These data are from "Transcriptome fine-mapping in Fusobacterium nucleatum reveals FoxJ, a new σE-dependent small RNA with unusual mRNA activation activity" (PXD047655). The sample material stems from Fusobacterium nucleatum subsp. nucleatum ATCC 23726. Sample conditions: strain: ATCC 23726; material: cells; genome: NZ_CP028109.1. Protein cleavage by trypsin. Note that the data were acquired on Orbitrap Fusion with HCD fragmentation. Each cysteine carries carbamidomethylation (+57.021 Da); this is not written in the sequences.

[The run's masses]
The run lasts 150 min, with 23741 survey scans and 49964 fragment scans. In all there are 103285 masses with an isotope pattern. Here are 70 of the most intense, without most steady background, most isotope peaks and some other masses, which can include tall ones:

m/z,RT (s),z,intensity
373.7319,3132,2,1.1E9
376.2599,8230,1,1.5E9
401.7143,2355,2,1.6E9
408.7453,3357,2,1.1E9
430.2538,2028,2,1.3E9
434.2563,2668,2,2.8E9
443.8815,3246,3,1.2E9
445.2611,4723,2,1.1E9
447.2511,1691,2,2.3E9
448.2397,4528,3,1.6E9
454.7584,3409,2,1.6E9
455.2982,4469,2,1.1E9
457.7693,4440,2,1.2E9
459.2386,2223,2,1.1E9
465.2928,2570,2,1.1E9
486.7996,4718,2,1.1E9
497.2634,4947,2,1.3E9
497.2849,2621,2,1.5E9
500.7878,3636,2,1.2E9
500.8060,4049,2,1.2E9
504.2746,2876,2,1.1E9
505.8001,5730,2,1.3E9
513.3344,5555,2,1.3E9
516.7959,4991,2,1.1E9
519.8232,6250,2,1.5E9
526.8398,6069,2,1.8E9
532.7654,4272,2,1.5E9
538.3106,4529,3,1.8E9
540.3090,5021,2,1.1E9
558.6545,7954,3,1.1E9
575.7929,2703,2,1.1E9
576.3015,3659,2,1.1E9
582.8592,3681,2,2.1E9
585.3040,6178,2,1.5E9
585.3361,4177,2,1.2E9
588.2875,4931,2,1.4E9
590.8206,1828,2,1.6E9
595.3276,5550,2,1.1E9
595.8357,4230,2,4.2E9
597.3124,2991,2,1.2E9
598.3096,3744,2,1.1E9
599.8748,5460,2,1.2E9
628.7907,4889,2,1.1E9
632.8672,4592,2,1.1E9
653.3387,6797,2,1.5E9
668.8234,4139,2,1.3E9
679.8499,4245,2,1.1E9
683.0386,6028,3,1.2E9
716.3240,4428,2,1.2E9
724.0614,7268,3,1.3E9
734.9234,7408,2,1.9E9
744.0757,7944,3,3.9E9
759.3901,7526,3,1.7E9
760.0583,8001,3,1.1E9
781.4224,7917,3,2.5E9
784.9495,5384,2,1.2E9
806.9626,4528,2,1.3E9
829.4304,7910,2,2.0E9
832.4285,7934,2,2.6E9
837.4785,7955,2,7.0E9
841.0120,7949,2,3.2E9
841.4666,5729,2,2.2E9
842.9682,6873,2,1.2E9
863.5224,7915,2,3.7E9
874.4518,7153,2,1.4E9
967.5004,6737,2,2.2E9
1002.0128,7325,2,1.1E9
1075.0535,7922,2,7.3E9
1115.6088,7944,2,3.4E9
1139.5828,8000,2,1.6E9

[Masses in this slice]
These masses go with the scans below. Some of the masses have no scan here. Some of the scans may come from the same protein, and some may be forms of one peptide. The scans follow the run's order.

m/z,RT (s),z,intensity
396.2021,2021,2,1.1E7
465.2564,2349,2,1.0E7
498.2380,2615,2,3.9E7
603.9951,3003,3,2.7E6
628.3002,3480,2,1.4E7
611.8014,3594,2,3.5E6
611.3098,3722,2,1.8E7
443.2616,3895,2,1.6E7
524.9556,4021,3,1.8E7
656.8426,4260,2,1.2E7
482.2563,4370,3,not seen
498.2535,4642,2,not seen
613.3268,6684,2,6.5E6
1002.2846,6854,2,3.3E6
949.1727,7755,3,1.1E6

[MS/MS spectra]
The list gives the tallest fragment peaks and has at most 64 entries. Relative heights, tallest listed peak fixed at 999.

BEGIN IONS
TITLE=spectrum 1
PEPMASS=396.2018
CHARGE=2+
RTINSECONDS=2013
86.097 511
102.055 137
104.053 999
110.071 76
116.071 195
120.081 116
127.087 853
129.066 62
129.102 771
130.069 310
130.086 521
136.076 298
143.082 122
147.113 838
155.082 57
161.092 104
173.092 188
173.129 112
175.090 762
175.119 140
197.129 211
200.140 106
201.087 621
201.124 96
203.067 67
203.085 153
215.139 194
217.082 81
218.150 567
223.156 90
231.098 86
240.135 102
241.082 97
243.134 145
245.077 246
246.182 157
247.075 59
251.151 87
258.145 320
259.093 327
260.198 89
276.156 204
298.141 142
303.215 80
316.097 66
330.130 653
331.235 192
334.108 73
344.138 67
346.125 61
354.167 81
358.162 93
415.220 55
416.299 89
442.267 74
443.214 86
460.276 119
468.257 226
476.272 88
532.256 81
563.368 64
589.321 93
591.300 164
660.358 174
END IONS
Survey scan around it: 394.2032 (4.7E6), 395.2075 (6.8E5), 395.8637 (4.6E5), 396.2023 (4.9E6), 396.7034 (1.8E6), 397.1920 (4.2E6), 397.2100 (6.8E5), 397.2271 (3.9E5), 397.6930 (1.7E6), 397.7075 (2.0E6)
Fragment annotation: [(86.097, "immonium L/I"), (102.055, "immonium E"), (104.053, "immonium M"), (129.102, "y1-H2O"), (130.086, "y1-NH3"), (147.113, "y1"), (175.090, "a2"), (200.140, "y2-H2O"), (201.124, "y2-NH3"), (203.085, "b2"), (218.150, "y2"), (330.130, "int(AEE)"), (331.235, "y3"), (442.267, "y4-H2O"), (443.214, "int(AEEI)"), (460.276, "y4"), (589.321, "y5"), (660.358, "y6")]
Sequence: MAEEIAK (confident, 99%)
Source protein: N-acetylmuramoyl-L-alanine amidase (amiD3, D5RBU0)

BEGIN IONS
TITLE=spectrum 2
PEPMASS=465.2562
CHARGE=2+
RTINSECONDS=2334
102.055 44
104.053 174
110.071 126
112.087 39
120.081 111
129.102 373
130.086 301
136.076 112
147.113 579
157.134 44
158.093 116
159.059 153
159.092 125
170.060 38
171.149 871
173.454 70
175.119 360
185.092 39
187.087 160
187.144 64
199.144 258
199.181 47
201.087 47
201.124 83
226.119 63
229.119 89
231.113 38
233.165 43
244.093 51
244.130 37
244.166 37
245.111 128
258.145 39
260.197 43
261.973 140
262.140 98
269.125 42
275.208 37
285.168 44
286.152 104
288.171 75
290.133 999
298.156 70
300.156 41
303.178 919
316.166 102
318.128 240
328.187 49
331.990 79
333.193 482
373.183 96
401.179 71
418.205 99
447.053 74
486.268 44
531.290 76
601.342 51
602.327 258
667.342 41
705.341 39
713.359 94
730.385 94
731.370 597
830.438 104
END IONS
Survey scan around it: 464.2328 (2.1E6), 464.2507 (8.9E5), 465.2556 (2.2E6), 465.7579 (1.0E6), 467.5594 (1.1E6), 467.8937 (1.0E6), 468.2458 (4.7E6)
Fragment annotation: [(102.055, "immonium E"), (112.087, "immonium R-NH3"), (158.093, "y1-NH3"), (171.149, "a2"), (175.119, "y1"), (199.144, "b2"), (286.152, "y2-H2O"), (328.187, "b3"), (602.327, "y5"), (713.359, "y6-H2O"), (731.370, "y6"), (830.438, "y7")]
Sequence: VVENIAER (probable, 90%)
Source protein: a variant or close relative of N-acetylmuramoyl-L-alanine amidase (amiD3, D5RBU0)

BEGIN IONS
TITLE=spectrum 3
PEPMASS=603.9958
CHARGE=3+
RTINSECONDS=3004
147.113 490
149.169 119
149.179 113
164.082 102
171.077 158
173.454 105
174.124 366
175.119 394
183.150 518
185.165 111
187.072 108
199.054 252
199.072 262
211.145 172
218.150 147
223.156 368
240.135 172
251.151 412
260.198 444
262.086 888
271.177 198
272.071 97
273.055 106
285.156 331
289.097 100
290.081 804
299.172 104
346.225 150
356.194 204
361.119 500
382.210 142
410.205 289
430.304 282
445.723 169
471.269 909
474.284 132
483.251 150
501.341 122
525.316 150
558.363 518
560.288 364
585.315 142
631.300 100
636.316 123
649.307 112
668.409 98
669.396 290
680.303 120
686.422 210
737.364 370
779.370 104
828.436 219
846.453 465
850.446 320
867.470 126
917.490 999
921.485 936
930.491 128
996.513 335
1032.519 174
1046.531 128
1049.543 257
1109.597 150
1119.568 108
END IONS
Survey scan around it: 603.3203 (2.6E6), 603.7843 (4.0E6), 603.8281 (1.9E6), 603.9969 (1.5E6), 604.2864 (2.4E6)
Fragment annotation: [(175.119, "y1"), (223.156, "a2"), (251.151, "b2"), (346.225, "b3-H2O"), (471.269, "y5"), (483.251, "y10(2+)"), (560.288, "y12(2+)"), (828.436, "y9"), (1119.568, "y12")]
Sequence: HLIVIDPGHGGKDPGAAR (probable, 90%)
Source protein: N-acetylmuramoyl-L-alanine amidase (amiD3, D5RBU0)
Probable co-eluting peptide: CEACQGAGILK (2+), giving y1 147.113, y2 260.198, b2 290.081, b3 361.119, y4 430.304, y5 501.341, y6 558.363, y7 686.422, y8 846.453, y9 917.490, y10 1046.531

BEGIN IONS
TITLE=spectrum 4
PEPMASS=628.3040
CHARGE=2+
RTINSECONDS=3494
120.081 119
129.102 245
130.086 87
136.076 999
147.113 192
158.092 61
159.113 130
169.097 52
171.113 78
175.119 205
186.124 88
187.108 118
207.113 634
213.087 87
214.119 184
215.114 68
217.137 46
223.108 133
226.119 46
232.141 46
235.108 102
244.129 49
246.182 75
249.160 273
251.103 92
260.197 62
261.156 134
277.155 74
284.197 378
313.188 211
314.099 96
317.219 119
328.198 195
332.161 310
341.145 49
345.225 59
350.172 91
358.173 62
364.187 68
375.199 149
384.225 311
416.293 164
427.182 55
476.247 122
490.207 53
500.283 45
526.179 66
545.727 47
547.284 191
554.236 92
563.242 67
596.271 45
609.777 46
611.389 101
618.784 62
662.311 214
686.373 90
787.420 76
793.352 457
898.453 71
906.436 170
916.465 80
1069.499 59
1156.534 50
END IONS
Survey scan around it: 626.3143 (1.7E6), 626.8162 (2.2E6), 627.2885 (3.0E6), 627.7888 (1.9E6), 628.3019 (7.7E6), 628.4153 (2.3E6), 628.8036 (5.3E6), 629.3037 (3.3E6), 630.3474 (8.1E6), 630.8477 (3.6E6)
Fragment annotation: [(129.102, "y1-H2O"), (130.086, "y1-NH3"), (136.076, "immonium Y"), (147.113, "y1"), (159.113, "a2"), (169.097, "b2-H2O"), (187.108, "b2"), (223.108, "int(SY-CO)"), (244.129, "y2-NH3"), (249.160, "int(YI-CO)"), (251.103, "int(SY)"), (261.156, "y2"), (277.155, "int(YI)"), (332.161, "b3-H2O"), (350.172, "b3"), (358.173, "y3-NH3"), (364.187, "int(SYI)"), (375.199, "y3"), (476.247, "y4"), (547.284, "y5"), (662.311, "y6"), (793.352, "y7"), (906.436, "y8"), (1069.499, "y9"), (1156.534, "y10")]
Sequence: VSYIMDATNNK (confident, 99%)
Source protein: N-acetylmuramoyl-L-alanine amidase (amiD3, D5RBU0)

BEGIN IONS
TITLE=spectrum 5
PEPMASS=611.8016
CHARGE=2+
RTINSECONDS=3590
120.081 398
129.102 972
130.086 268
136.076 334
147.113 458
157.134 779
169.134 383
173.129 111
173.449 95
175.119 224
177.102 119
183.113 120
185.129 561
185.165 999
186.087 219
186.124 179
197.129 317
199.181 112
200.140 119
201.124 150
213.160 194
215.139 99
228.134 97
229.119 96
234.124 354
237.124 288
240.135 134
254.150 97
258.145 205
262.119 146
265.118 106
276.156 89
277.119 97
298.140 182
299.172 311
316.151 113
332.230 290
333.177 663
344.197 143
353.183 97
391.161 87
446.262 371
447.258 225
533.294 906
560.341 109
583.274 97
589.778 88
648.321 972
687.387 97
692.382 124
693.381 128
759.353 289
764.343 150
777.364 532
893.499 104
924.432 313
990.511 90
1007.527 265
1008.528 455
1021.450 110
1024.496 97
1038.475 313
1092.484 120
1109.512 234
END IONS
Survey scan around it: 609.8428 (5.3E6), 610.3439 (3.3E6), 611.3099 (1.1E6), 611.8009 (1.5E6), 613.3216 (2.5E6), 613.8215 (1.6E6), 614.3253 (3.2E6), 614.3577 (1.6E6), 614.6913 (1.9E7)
Fragment annotation: [(120.081, "immonium F"), (129.102, "y1-H2O"), (130.086, "y1-NH3"), (147.113, "y1"), (157.134, "a2"), (173.129, "int(SI-CO)"), (183.113, "int(SI-H2O)"), (185.129, "b2"), (186.087, "int(AN)"), (201.124, "int(SI)"), (234.124, "int(NF-CO)"), (258.145, "y2-H2O"), (262.119, "int(NF)"), (276.156, "y2"), (277.119, "int(FE)"), (299.172, "b3"), (316.151, "y3-NH3"), (333.177, "y3"), (391.161, "int(NFE)"), (446.262, "y4"), (533.294, "y5"), (648.321, "y6"), (759.353, "y7-H2O"), (777.364, "y7"), (924.432, "y8"), (1021.450, "y9-NH3"), (1038.475, "y9"), (1092.484, "y10-NH3"), (1109.512, "y10")]
Sequence: IANFEN(+0.98)SIGEK (confident, 99%)
Source protein: N-acetylmuramoyl-L-alanine amidase (amiD3, D5RBU0)

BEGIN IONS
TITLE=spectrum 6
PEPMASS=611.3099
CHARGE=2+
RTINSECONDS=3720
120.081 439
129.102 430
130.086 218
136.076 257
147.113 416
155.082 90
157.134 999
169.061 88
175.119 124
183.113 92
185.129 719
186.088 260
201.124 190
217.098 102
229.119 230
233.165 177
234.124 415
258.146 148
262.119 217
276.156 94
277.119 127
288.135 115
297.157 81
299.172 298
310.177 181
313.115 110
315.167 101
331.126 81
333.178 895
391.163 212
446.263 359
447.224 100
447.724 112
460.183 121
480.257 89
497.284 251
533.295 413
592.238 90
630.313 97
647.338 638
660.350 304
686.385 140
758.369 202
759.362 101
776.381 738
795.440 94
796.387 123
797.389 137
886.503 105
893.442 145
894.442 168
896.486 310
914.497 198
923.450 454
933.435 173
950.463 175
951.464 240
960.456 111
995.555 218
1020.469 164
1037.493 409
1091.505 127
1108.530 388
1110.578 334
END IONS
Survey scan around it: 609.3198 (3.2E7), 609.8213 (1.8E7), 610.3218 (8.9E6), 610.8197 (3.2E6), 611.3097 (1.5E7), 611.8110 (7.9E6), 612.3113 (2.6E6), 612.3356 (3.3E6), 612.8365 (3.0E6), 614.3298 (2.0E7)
Compared with scan 5, this peptide measures about 0.98 Da lighter. Shared peaks include scan 5's b2, b3, y1, y2, y3, y4 and y5. Shifted by that mass: scan 5's y6 to 647.338, y7 to 776.381, y8 to 923.450, y9 to 1037.493, y10 to 1108.530.
Fragment annotation: [(120.081, "immonium F"), (129.102, "y1-H2O"), (130.086, "y1-NH3"), (147.113, "y1"), (157.134, "a2"), (183.113, "int(SI-H2O)"), (185.129, "b2"), (186.088, "int(AN)"), (201.124, "int(SI)"), (234.124, "int(NF-CO)"), (258.146, "y2-H2O"), (262.119, "int(NF)"), (276.156, "y2"), (277.119, "int(FE)"), (299.172, "b3"), (313.115, "int(ENS-H2O)"), (315.167, "y3-H2O"), (331.126, "int(ENS)"), (333.178, "y3"), (391.163, "int(NFE)"), (446.263, "y4"), (533.295, "y5"), (630.313, "y6-NH3"), (647.338, "y6"), (758.369, "y7-H2O"), (759.362, "y7-NH3"), (776.381, "y7"), (923.450, "y8"), (1020.469, "y9-NH3"), (1037.493, "y9"), (1091.505, "y10-NH3"), (1108.530, "y10")]
Sequence: IANFENSIGEK (confident, 99%)
Source protein: N-acetylmuramoyl-L-alanine amidase (amiD3, D5RBU0)

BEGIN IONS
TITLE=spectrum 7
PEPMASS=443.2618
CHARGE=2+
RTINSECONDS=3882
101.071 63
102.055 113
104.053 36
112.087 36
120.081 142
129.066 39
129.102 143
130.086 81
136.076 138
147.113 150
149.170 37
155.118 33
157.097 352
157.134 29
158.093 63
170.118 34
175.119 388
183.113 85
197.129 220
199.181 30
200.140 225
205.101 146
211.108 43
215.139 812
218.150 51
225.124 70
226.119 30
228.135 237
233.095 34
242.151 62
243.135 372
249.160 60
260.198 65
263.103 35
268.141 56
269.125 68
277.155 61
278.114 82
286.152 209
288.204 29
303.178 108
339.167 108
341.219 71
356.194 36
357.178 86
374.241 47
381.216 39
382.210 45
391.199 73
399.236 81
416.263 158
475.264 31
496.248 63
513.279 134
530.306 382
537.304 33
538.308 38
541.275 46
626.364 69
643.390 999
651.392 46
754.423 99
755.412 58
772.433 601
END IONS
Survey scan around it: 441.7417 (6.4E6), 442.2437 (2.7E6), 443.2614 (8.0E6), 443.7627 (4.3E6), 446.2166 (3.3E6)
Fragment annotation: [(101.071, "immonium Q"), (102.055, "immonium E"), (112.087, "immonium R-NH3"), (158.093, "y1-NH3"), (175.119, "y1"), (200.140, "int(LN-CO)"), (215.139, "a2"), (225.124, "b2-H2O"), (228.135, "int(LN)"), (242.151, "int(LQ)"), (243.135, "b2"), (286.152, "y2-NH3"), (303.178, "y2"), (339.167, "int(ELN-H2O)"), (341.219, "int(LNL)"), (356.194, "int(NLQ)"), (357.178, "int(ELN)"), (399.236, "y3-NH3"), (416.263, "y3"), (513.279, "y4-NH3"), (530.306, "y4"), (626.364, "y5-NH3"), (643.390, "y5"), (754.423, "y6-H2O"), (755.412, "y6-NH3"), (772.433, "y6")]
Sequence: IELNLQR (confident, 99%)
Source protein: N-acetylmuramoyl-L-alanine amidase (amiD3, D5RBU0)

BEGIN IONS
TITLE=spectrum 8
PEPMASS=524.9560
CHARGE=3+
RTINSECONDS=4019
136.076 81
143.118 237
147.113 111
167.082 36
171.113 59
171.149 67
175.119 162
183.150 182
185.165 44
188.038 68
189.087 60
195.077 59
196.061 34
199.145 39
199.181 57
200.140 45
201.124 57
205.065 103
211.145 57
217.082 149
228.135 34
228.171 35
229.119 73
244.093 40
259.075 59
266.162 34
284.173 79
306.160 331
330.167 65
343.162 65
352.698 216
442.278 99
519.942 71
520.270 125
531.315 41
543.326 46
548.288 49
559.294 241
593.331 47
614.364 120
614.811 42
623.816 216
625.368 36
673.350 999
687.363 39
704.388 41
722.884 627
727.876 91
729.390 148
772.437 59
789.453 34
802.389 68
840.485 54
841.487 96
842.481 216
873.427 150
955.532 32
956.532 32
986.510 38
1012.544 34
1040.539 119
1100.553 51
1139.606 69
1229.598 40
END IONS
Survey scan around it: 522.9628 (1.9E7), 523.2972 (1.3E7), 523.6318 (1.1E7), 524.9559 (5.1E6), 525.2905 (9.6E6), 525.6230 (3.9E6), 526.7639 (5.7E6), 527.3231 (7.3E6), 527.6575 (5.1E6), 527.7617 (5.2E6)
Fragment annotation: [(171.149, "int(VV-CO)"), (175.119, "y1"), (199.145, "int(VV)"), (200.140, "int(NI-CO)"), (201.124, "int(VE-CO)"), (211.145, "b2-NH3"), (228.135, "int(NI)"), (228.171, "b2"), (229.119, "int(VE)"), (244.093, "int(EN)"), (306.160, "y2"), (343.162, "int(VEN)"), (352.698, "y5(2+)"), (548.288, "y4"), (559.294, "y9(2+)"), (614.811, "y10-H2O(2+)"), (623.816, "y10(2+)"), (673.350, "y11(2+)"), (687.363, "y5-NH3"), (704.388, "y5"), (722.884, "y12(2+)"), (802.389, "y6-NH3"), (873.427, "y7-NH3"), (986.510, "y8-NH3"), (1100.553, "y9-NH3"), (1229.598, "y10-NH3")]
Sequence: KVVENIADRLEMR (confident, 99%)
Source protein: N-acetylmuramoyl-L-alanine amidase (amiD3, D5RBU0)

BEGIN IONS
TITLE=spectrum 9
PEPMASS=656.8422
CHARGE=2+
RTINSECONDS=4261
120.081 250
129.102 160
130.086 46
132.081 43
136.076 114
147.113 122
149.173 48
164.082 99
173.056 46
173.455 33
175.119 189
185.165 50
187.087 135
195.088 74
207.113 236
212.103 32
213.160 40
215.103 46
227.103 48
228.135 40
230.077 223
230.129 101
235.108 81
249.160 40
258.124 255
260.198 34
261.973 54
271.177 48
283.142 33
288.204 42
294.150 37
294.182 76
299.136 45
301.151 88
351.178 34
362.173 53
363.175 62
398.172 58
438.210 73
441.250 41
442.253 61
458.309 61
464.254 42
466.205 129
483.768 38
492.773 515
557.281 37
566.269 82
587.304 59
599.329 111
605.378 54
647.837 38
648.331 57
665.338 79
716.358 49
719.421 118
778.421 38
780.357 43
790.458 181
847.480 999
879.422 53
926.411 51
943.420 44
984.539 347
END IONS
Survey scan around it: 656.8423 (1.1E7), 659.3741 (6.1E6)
Fragment annotation: [(120.081, "immonium F"), (173.056, "b2"), (175.119, "y1"), (185.165, "int(VL-CO)"), (195.088, "int(HG)"), (213.160, "int(VL)"), (230.077, "b3"), (271.177, "y2-NH3"), (288.204, "y2"), (351.178, "int(GGVH)"), (438.210, "a5"), (458.309, "y4"), (466.205, "b5"), (492.773, "y9(2+)"), (599.329, "y12(2+)"), (605.378, "y5"), (647.837, "prec-H2O(2+)"), (648.331, "prec-NH3(2+)"), (719.421, "y6"), (790.458, "y7"), (847.480, "y8"), (926.411, "b10"), (984.539, "y9")]
Sequence: N(+0.98)GGVHGANFAVLR (confident, 99%)
Source protein: N-acetylmuramoyl-L-alanine amidase (amiD3, D5RBU0)

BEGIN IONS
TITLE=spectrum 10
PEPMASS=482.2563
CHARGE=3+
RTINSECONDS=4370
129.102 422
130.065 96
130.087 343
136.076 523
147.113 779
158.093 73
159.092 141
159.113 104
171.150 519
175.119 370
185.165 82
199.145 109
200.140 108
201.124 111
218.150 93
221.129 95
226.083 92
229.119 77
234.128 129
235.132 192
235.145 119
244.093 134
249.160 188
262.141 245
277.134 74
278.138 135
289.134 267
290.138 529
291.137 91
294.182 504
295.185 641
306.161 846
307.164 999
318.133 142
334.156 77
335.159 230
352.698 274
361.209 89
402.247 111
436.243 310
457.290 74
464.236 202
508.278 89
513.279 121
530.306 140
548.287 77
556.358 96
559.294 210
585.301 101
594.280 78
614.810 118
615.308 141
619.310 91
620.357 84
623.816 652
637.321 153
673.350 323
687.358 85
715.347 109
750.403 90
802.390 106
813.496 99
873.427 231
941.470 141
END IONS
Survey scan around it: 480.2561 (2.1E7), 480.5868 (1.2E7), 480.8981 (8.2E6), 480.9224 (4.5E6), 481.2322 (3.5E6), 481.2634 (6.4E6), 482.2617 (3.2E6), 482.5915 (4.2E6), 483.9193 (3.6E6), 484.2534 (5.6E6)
Relative to scan 8, this peptide measures about 128.10 Da lighter. Shared peaks include scan 8's y1, y2, y4, y5(2+), y9(2+), y10(2+) and y11(2+).
Fragment annotation: [(158.093, "y1-NH3"), (171.150, "a2"), (175.119, "y1"), (199.145, "b2"), (289.134, "y2-NH3"), (306.161, "y2"), (352.698, "y5(2+)"), (548.287, "y4"), (559.294, "y9(2+)"), (614.810, "y10-H2O(2+)"), (615.308, "y10-NH3(2+)"), (623.816, "y10(2+)"), (673.350, "y11(2+)"), (687.358, "y5-NH3"), (802.390, "y6-NH3"), (873.427, "y7-NH3")]
Sequence: VVENIADRLEMR (confident, 99%)
Source protein: N-acetylmuramoyl-L-alanine amidase (amiD3, D5RBU0)

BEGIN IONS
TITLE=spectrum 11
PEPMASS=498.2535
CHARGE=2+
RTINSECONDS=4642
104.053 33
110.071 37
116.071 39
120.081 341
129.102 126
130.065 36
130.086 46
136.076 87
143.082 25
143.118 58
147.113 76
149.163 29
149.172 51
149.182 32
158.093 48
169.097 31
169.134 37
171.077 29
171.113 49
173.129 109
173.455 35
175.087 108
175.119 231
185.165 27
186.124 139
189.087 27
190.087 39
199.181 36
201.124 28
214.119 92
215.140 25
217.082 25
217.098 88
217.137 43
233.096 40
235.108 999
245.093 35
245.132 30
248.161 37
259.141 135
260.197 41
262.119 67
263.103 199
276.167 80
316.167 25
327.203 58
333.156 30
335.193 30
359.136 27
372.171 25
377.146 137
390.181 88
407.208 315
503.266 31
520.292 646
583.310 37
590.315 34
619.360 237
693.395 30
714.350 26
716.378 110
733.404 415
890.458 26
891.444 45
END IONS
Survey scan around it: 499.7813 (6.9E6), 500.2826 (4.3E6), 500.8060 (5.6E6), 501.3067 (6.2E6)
Fragment annotation: [(104.053, "immonium M"), (120.081, "immonium F"), (158.093, "y1-NH3"), (175.119, "y1"), (186.124, "int(NV-CO)"), (214.119, "int(NV)"), (217.137, "int(IM-CO)"), (233.096, "int(MT)"), (235.108, "a2"), (245.093, "b2-H2O"), (245.132, "int(IM)"), (259.141, "y2-NH3"), (262.119, "int(FN)"), (263.103, "b2"), (276.167, "y2"), (327.203, "int(NVI)"), (359.136, "b3-H2O"), (377.146, "b3"), (390.181, "y3-NH3"), (407.208, "y3"), (503.266, "y4-NH3"), (520.292, "y4"), (619.360, "y5"), (716.378, "y6-NH3"), (733.404, "y6")]
Sequence: DFNVIMTR (confident, 99%)
Source protein: N-acetylmuramoyl-L-alanine amidase (amiD3, D5RBU0)

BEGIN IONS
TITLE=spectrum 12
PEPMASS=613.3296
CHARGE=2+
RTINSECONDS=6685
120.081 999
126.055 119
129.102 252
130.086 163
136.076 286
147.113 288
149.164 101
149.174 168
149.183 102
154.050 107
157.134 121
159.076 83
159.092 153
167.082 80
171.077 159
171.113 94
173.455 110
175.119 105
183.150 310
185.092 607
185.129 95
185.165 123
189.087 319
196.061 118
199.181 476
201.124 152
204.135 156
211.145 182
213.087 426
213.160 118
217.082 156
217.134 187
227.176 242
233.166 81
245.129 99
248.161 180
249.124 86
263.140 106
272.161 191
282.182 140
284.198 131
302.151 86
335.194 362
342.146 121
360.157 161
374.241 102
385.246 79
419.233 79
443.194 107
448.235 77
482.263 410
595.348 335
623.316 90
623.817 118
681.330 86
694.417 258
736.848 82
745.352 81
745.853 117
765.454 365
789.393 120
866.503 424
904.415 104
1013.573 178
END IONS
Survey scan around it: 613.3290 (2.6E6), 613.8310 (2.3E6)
Fragment annotation: [(120.081, "immonium F"), (129.102, "y1-H2O"), (130.086, "y1-NH3"), (147.113, "y1"), (171.077, "int(ST-H2O)"), (171.113, "int(AV)"), (185.092, "a2"), (185.165, "int(VL-CO)"), (189.087, "int(ST)"), (213.087, "b2"), (213.160, "int(VL)"), (217.134, "int(PF-CO)"), (245.129, "int(PF)"), (248.161, "y2"), (249.124, "int(FT)"), (272.161, "int(TAV)"), (284.198, "int(AVL)"), (335.194, "y3"), (342.146, "b3-H2O"), (360.157, "b3"), (385.246, "int(TAVL)"), (419.233, "int(FTAV)"), (443.194, "b4-H2O"), (482.263, "y4"), (595.348, "y5"), (694.417, "y6"), (765.454, "y7"), (866.503, "y8"), (1013.573, "y9")]
Sequence: DPFTAVLFSTK (confident, 99%)
Source protein: RCK N-terminal domain-containing protein (HMPREF0397_0603, D5RBL8)

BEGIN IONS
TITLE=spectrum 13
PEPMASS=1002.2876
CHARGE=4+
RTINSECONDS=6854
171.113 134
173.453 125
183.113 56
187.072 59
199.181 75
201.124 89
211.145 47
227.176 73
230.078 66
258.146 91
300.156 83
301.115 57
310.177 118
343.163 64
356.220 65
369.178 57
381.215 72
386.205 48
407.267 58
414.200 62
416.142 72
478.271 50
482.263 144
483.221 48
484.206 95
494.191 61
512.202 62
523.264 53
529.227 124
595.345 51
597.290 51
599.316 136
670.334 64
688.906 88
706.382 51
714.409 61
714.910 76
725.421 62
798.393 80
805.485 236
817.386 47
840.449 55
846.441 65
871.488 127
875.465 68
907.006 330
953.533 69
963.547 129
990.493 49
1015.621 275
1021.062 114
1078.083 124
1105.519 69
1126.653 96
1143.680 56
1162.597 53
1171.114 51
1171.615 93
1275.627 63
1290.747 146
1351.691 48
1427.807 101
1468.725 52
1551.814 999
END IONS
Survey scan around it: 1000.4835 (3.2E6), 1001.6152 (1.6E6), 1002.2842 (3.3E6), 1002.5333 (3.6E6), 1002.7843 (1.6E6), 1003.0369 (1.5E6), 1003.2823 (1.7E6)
Fragment annotation: no assignments
Sequence: unassigned

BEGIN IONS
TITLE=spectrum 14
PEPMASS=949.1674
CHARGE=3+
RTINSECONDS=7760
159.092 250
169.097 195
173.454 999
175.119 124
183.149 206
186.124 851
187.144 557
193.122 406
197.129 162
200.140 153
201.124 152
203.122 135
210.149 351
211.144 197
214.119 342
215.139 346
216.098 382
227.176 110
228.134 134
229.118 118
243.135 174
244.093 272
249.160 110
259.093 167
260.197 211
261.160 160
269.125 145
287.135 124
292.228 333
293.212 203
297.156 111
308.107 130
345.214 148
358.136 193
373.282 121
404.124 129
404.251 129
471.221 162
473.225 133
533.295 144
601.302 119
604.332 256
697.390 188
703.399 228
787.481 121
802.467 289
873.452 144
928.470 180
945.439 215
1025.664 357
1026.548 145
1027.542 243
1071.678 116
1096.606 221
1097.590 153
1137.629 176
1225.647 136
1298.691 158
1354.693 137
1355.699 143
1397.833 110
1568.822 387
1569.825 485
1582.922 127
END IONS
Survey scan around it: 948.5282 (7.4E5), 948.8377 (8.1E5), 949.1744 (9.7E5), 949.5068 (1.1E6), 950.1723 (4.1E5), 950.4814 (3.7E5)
Fragment annotation: no assignments
Sequence: no reliable match

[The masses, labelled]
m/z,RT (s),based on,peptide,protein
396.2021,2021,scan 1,MAEEIAK,amiD3
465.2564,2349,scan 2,VVENIAER,a variant or close relative of amiD3
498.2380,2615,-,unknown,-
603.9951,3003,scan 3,HLIVIDPGHGGKDPGAAR,amiD3
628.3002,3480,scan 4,VSYIMDATNNK,amiD3
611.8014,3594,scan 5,IANFEN(+0.98)SIGEK,amiD3
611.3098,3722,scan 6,IANFENSIGEK,amiD3
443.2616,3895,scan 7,IELNLQR,amiD3
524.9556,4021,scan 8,KVVENIADRLEMR,amiD3
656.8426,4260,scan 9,N(+0.98)GGVHGANFAVLR,amiD3
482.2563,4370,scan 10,VVENIADRLEMR,amiD3
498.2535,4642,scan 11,DFNVIMTR,amiD3
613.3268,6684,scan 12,DPFTAVLFSTK,RCK N-terminal domain-containing protein (D5RBL8)
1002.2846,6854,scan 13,unknown,-
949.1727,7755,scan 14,unknown,-

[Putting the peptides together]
- Scans 1, 2, 3, 4, 5, 6, 7, 8, 9, 10 and 11: 10 peptides of N-acetylmuramoyl-L-alanine amidase (amiD3, D5RBU0) or of its close relatives.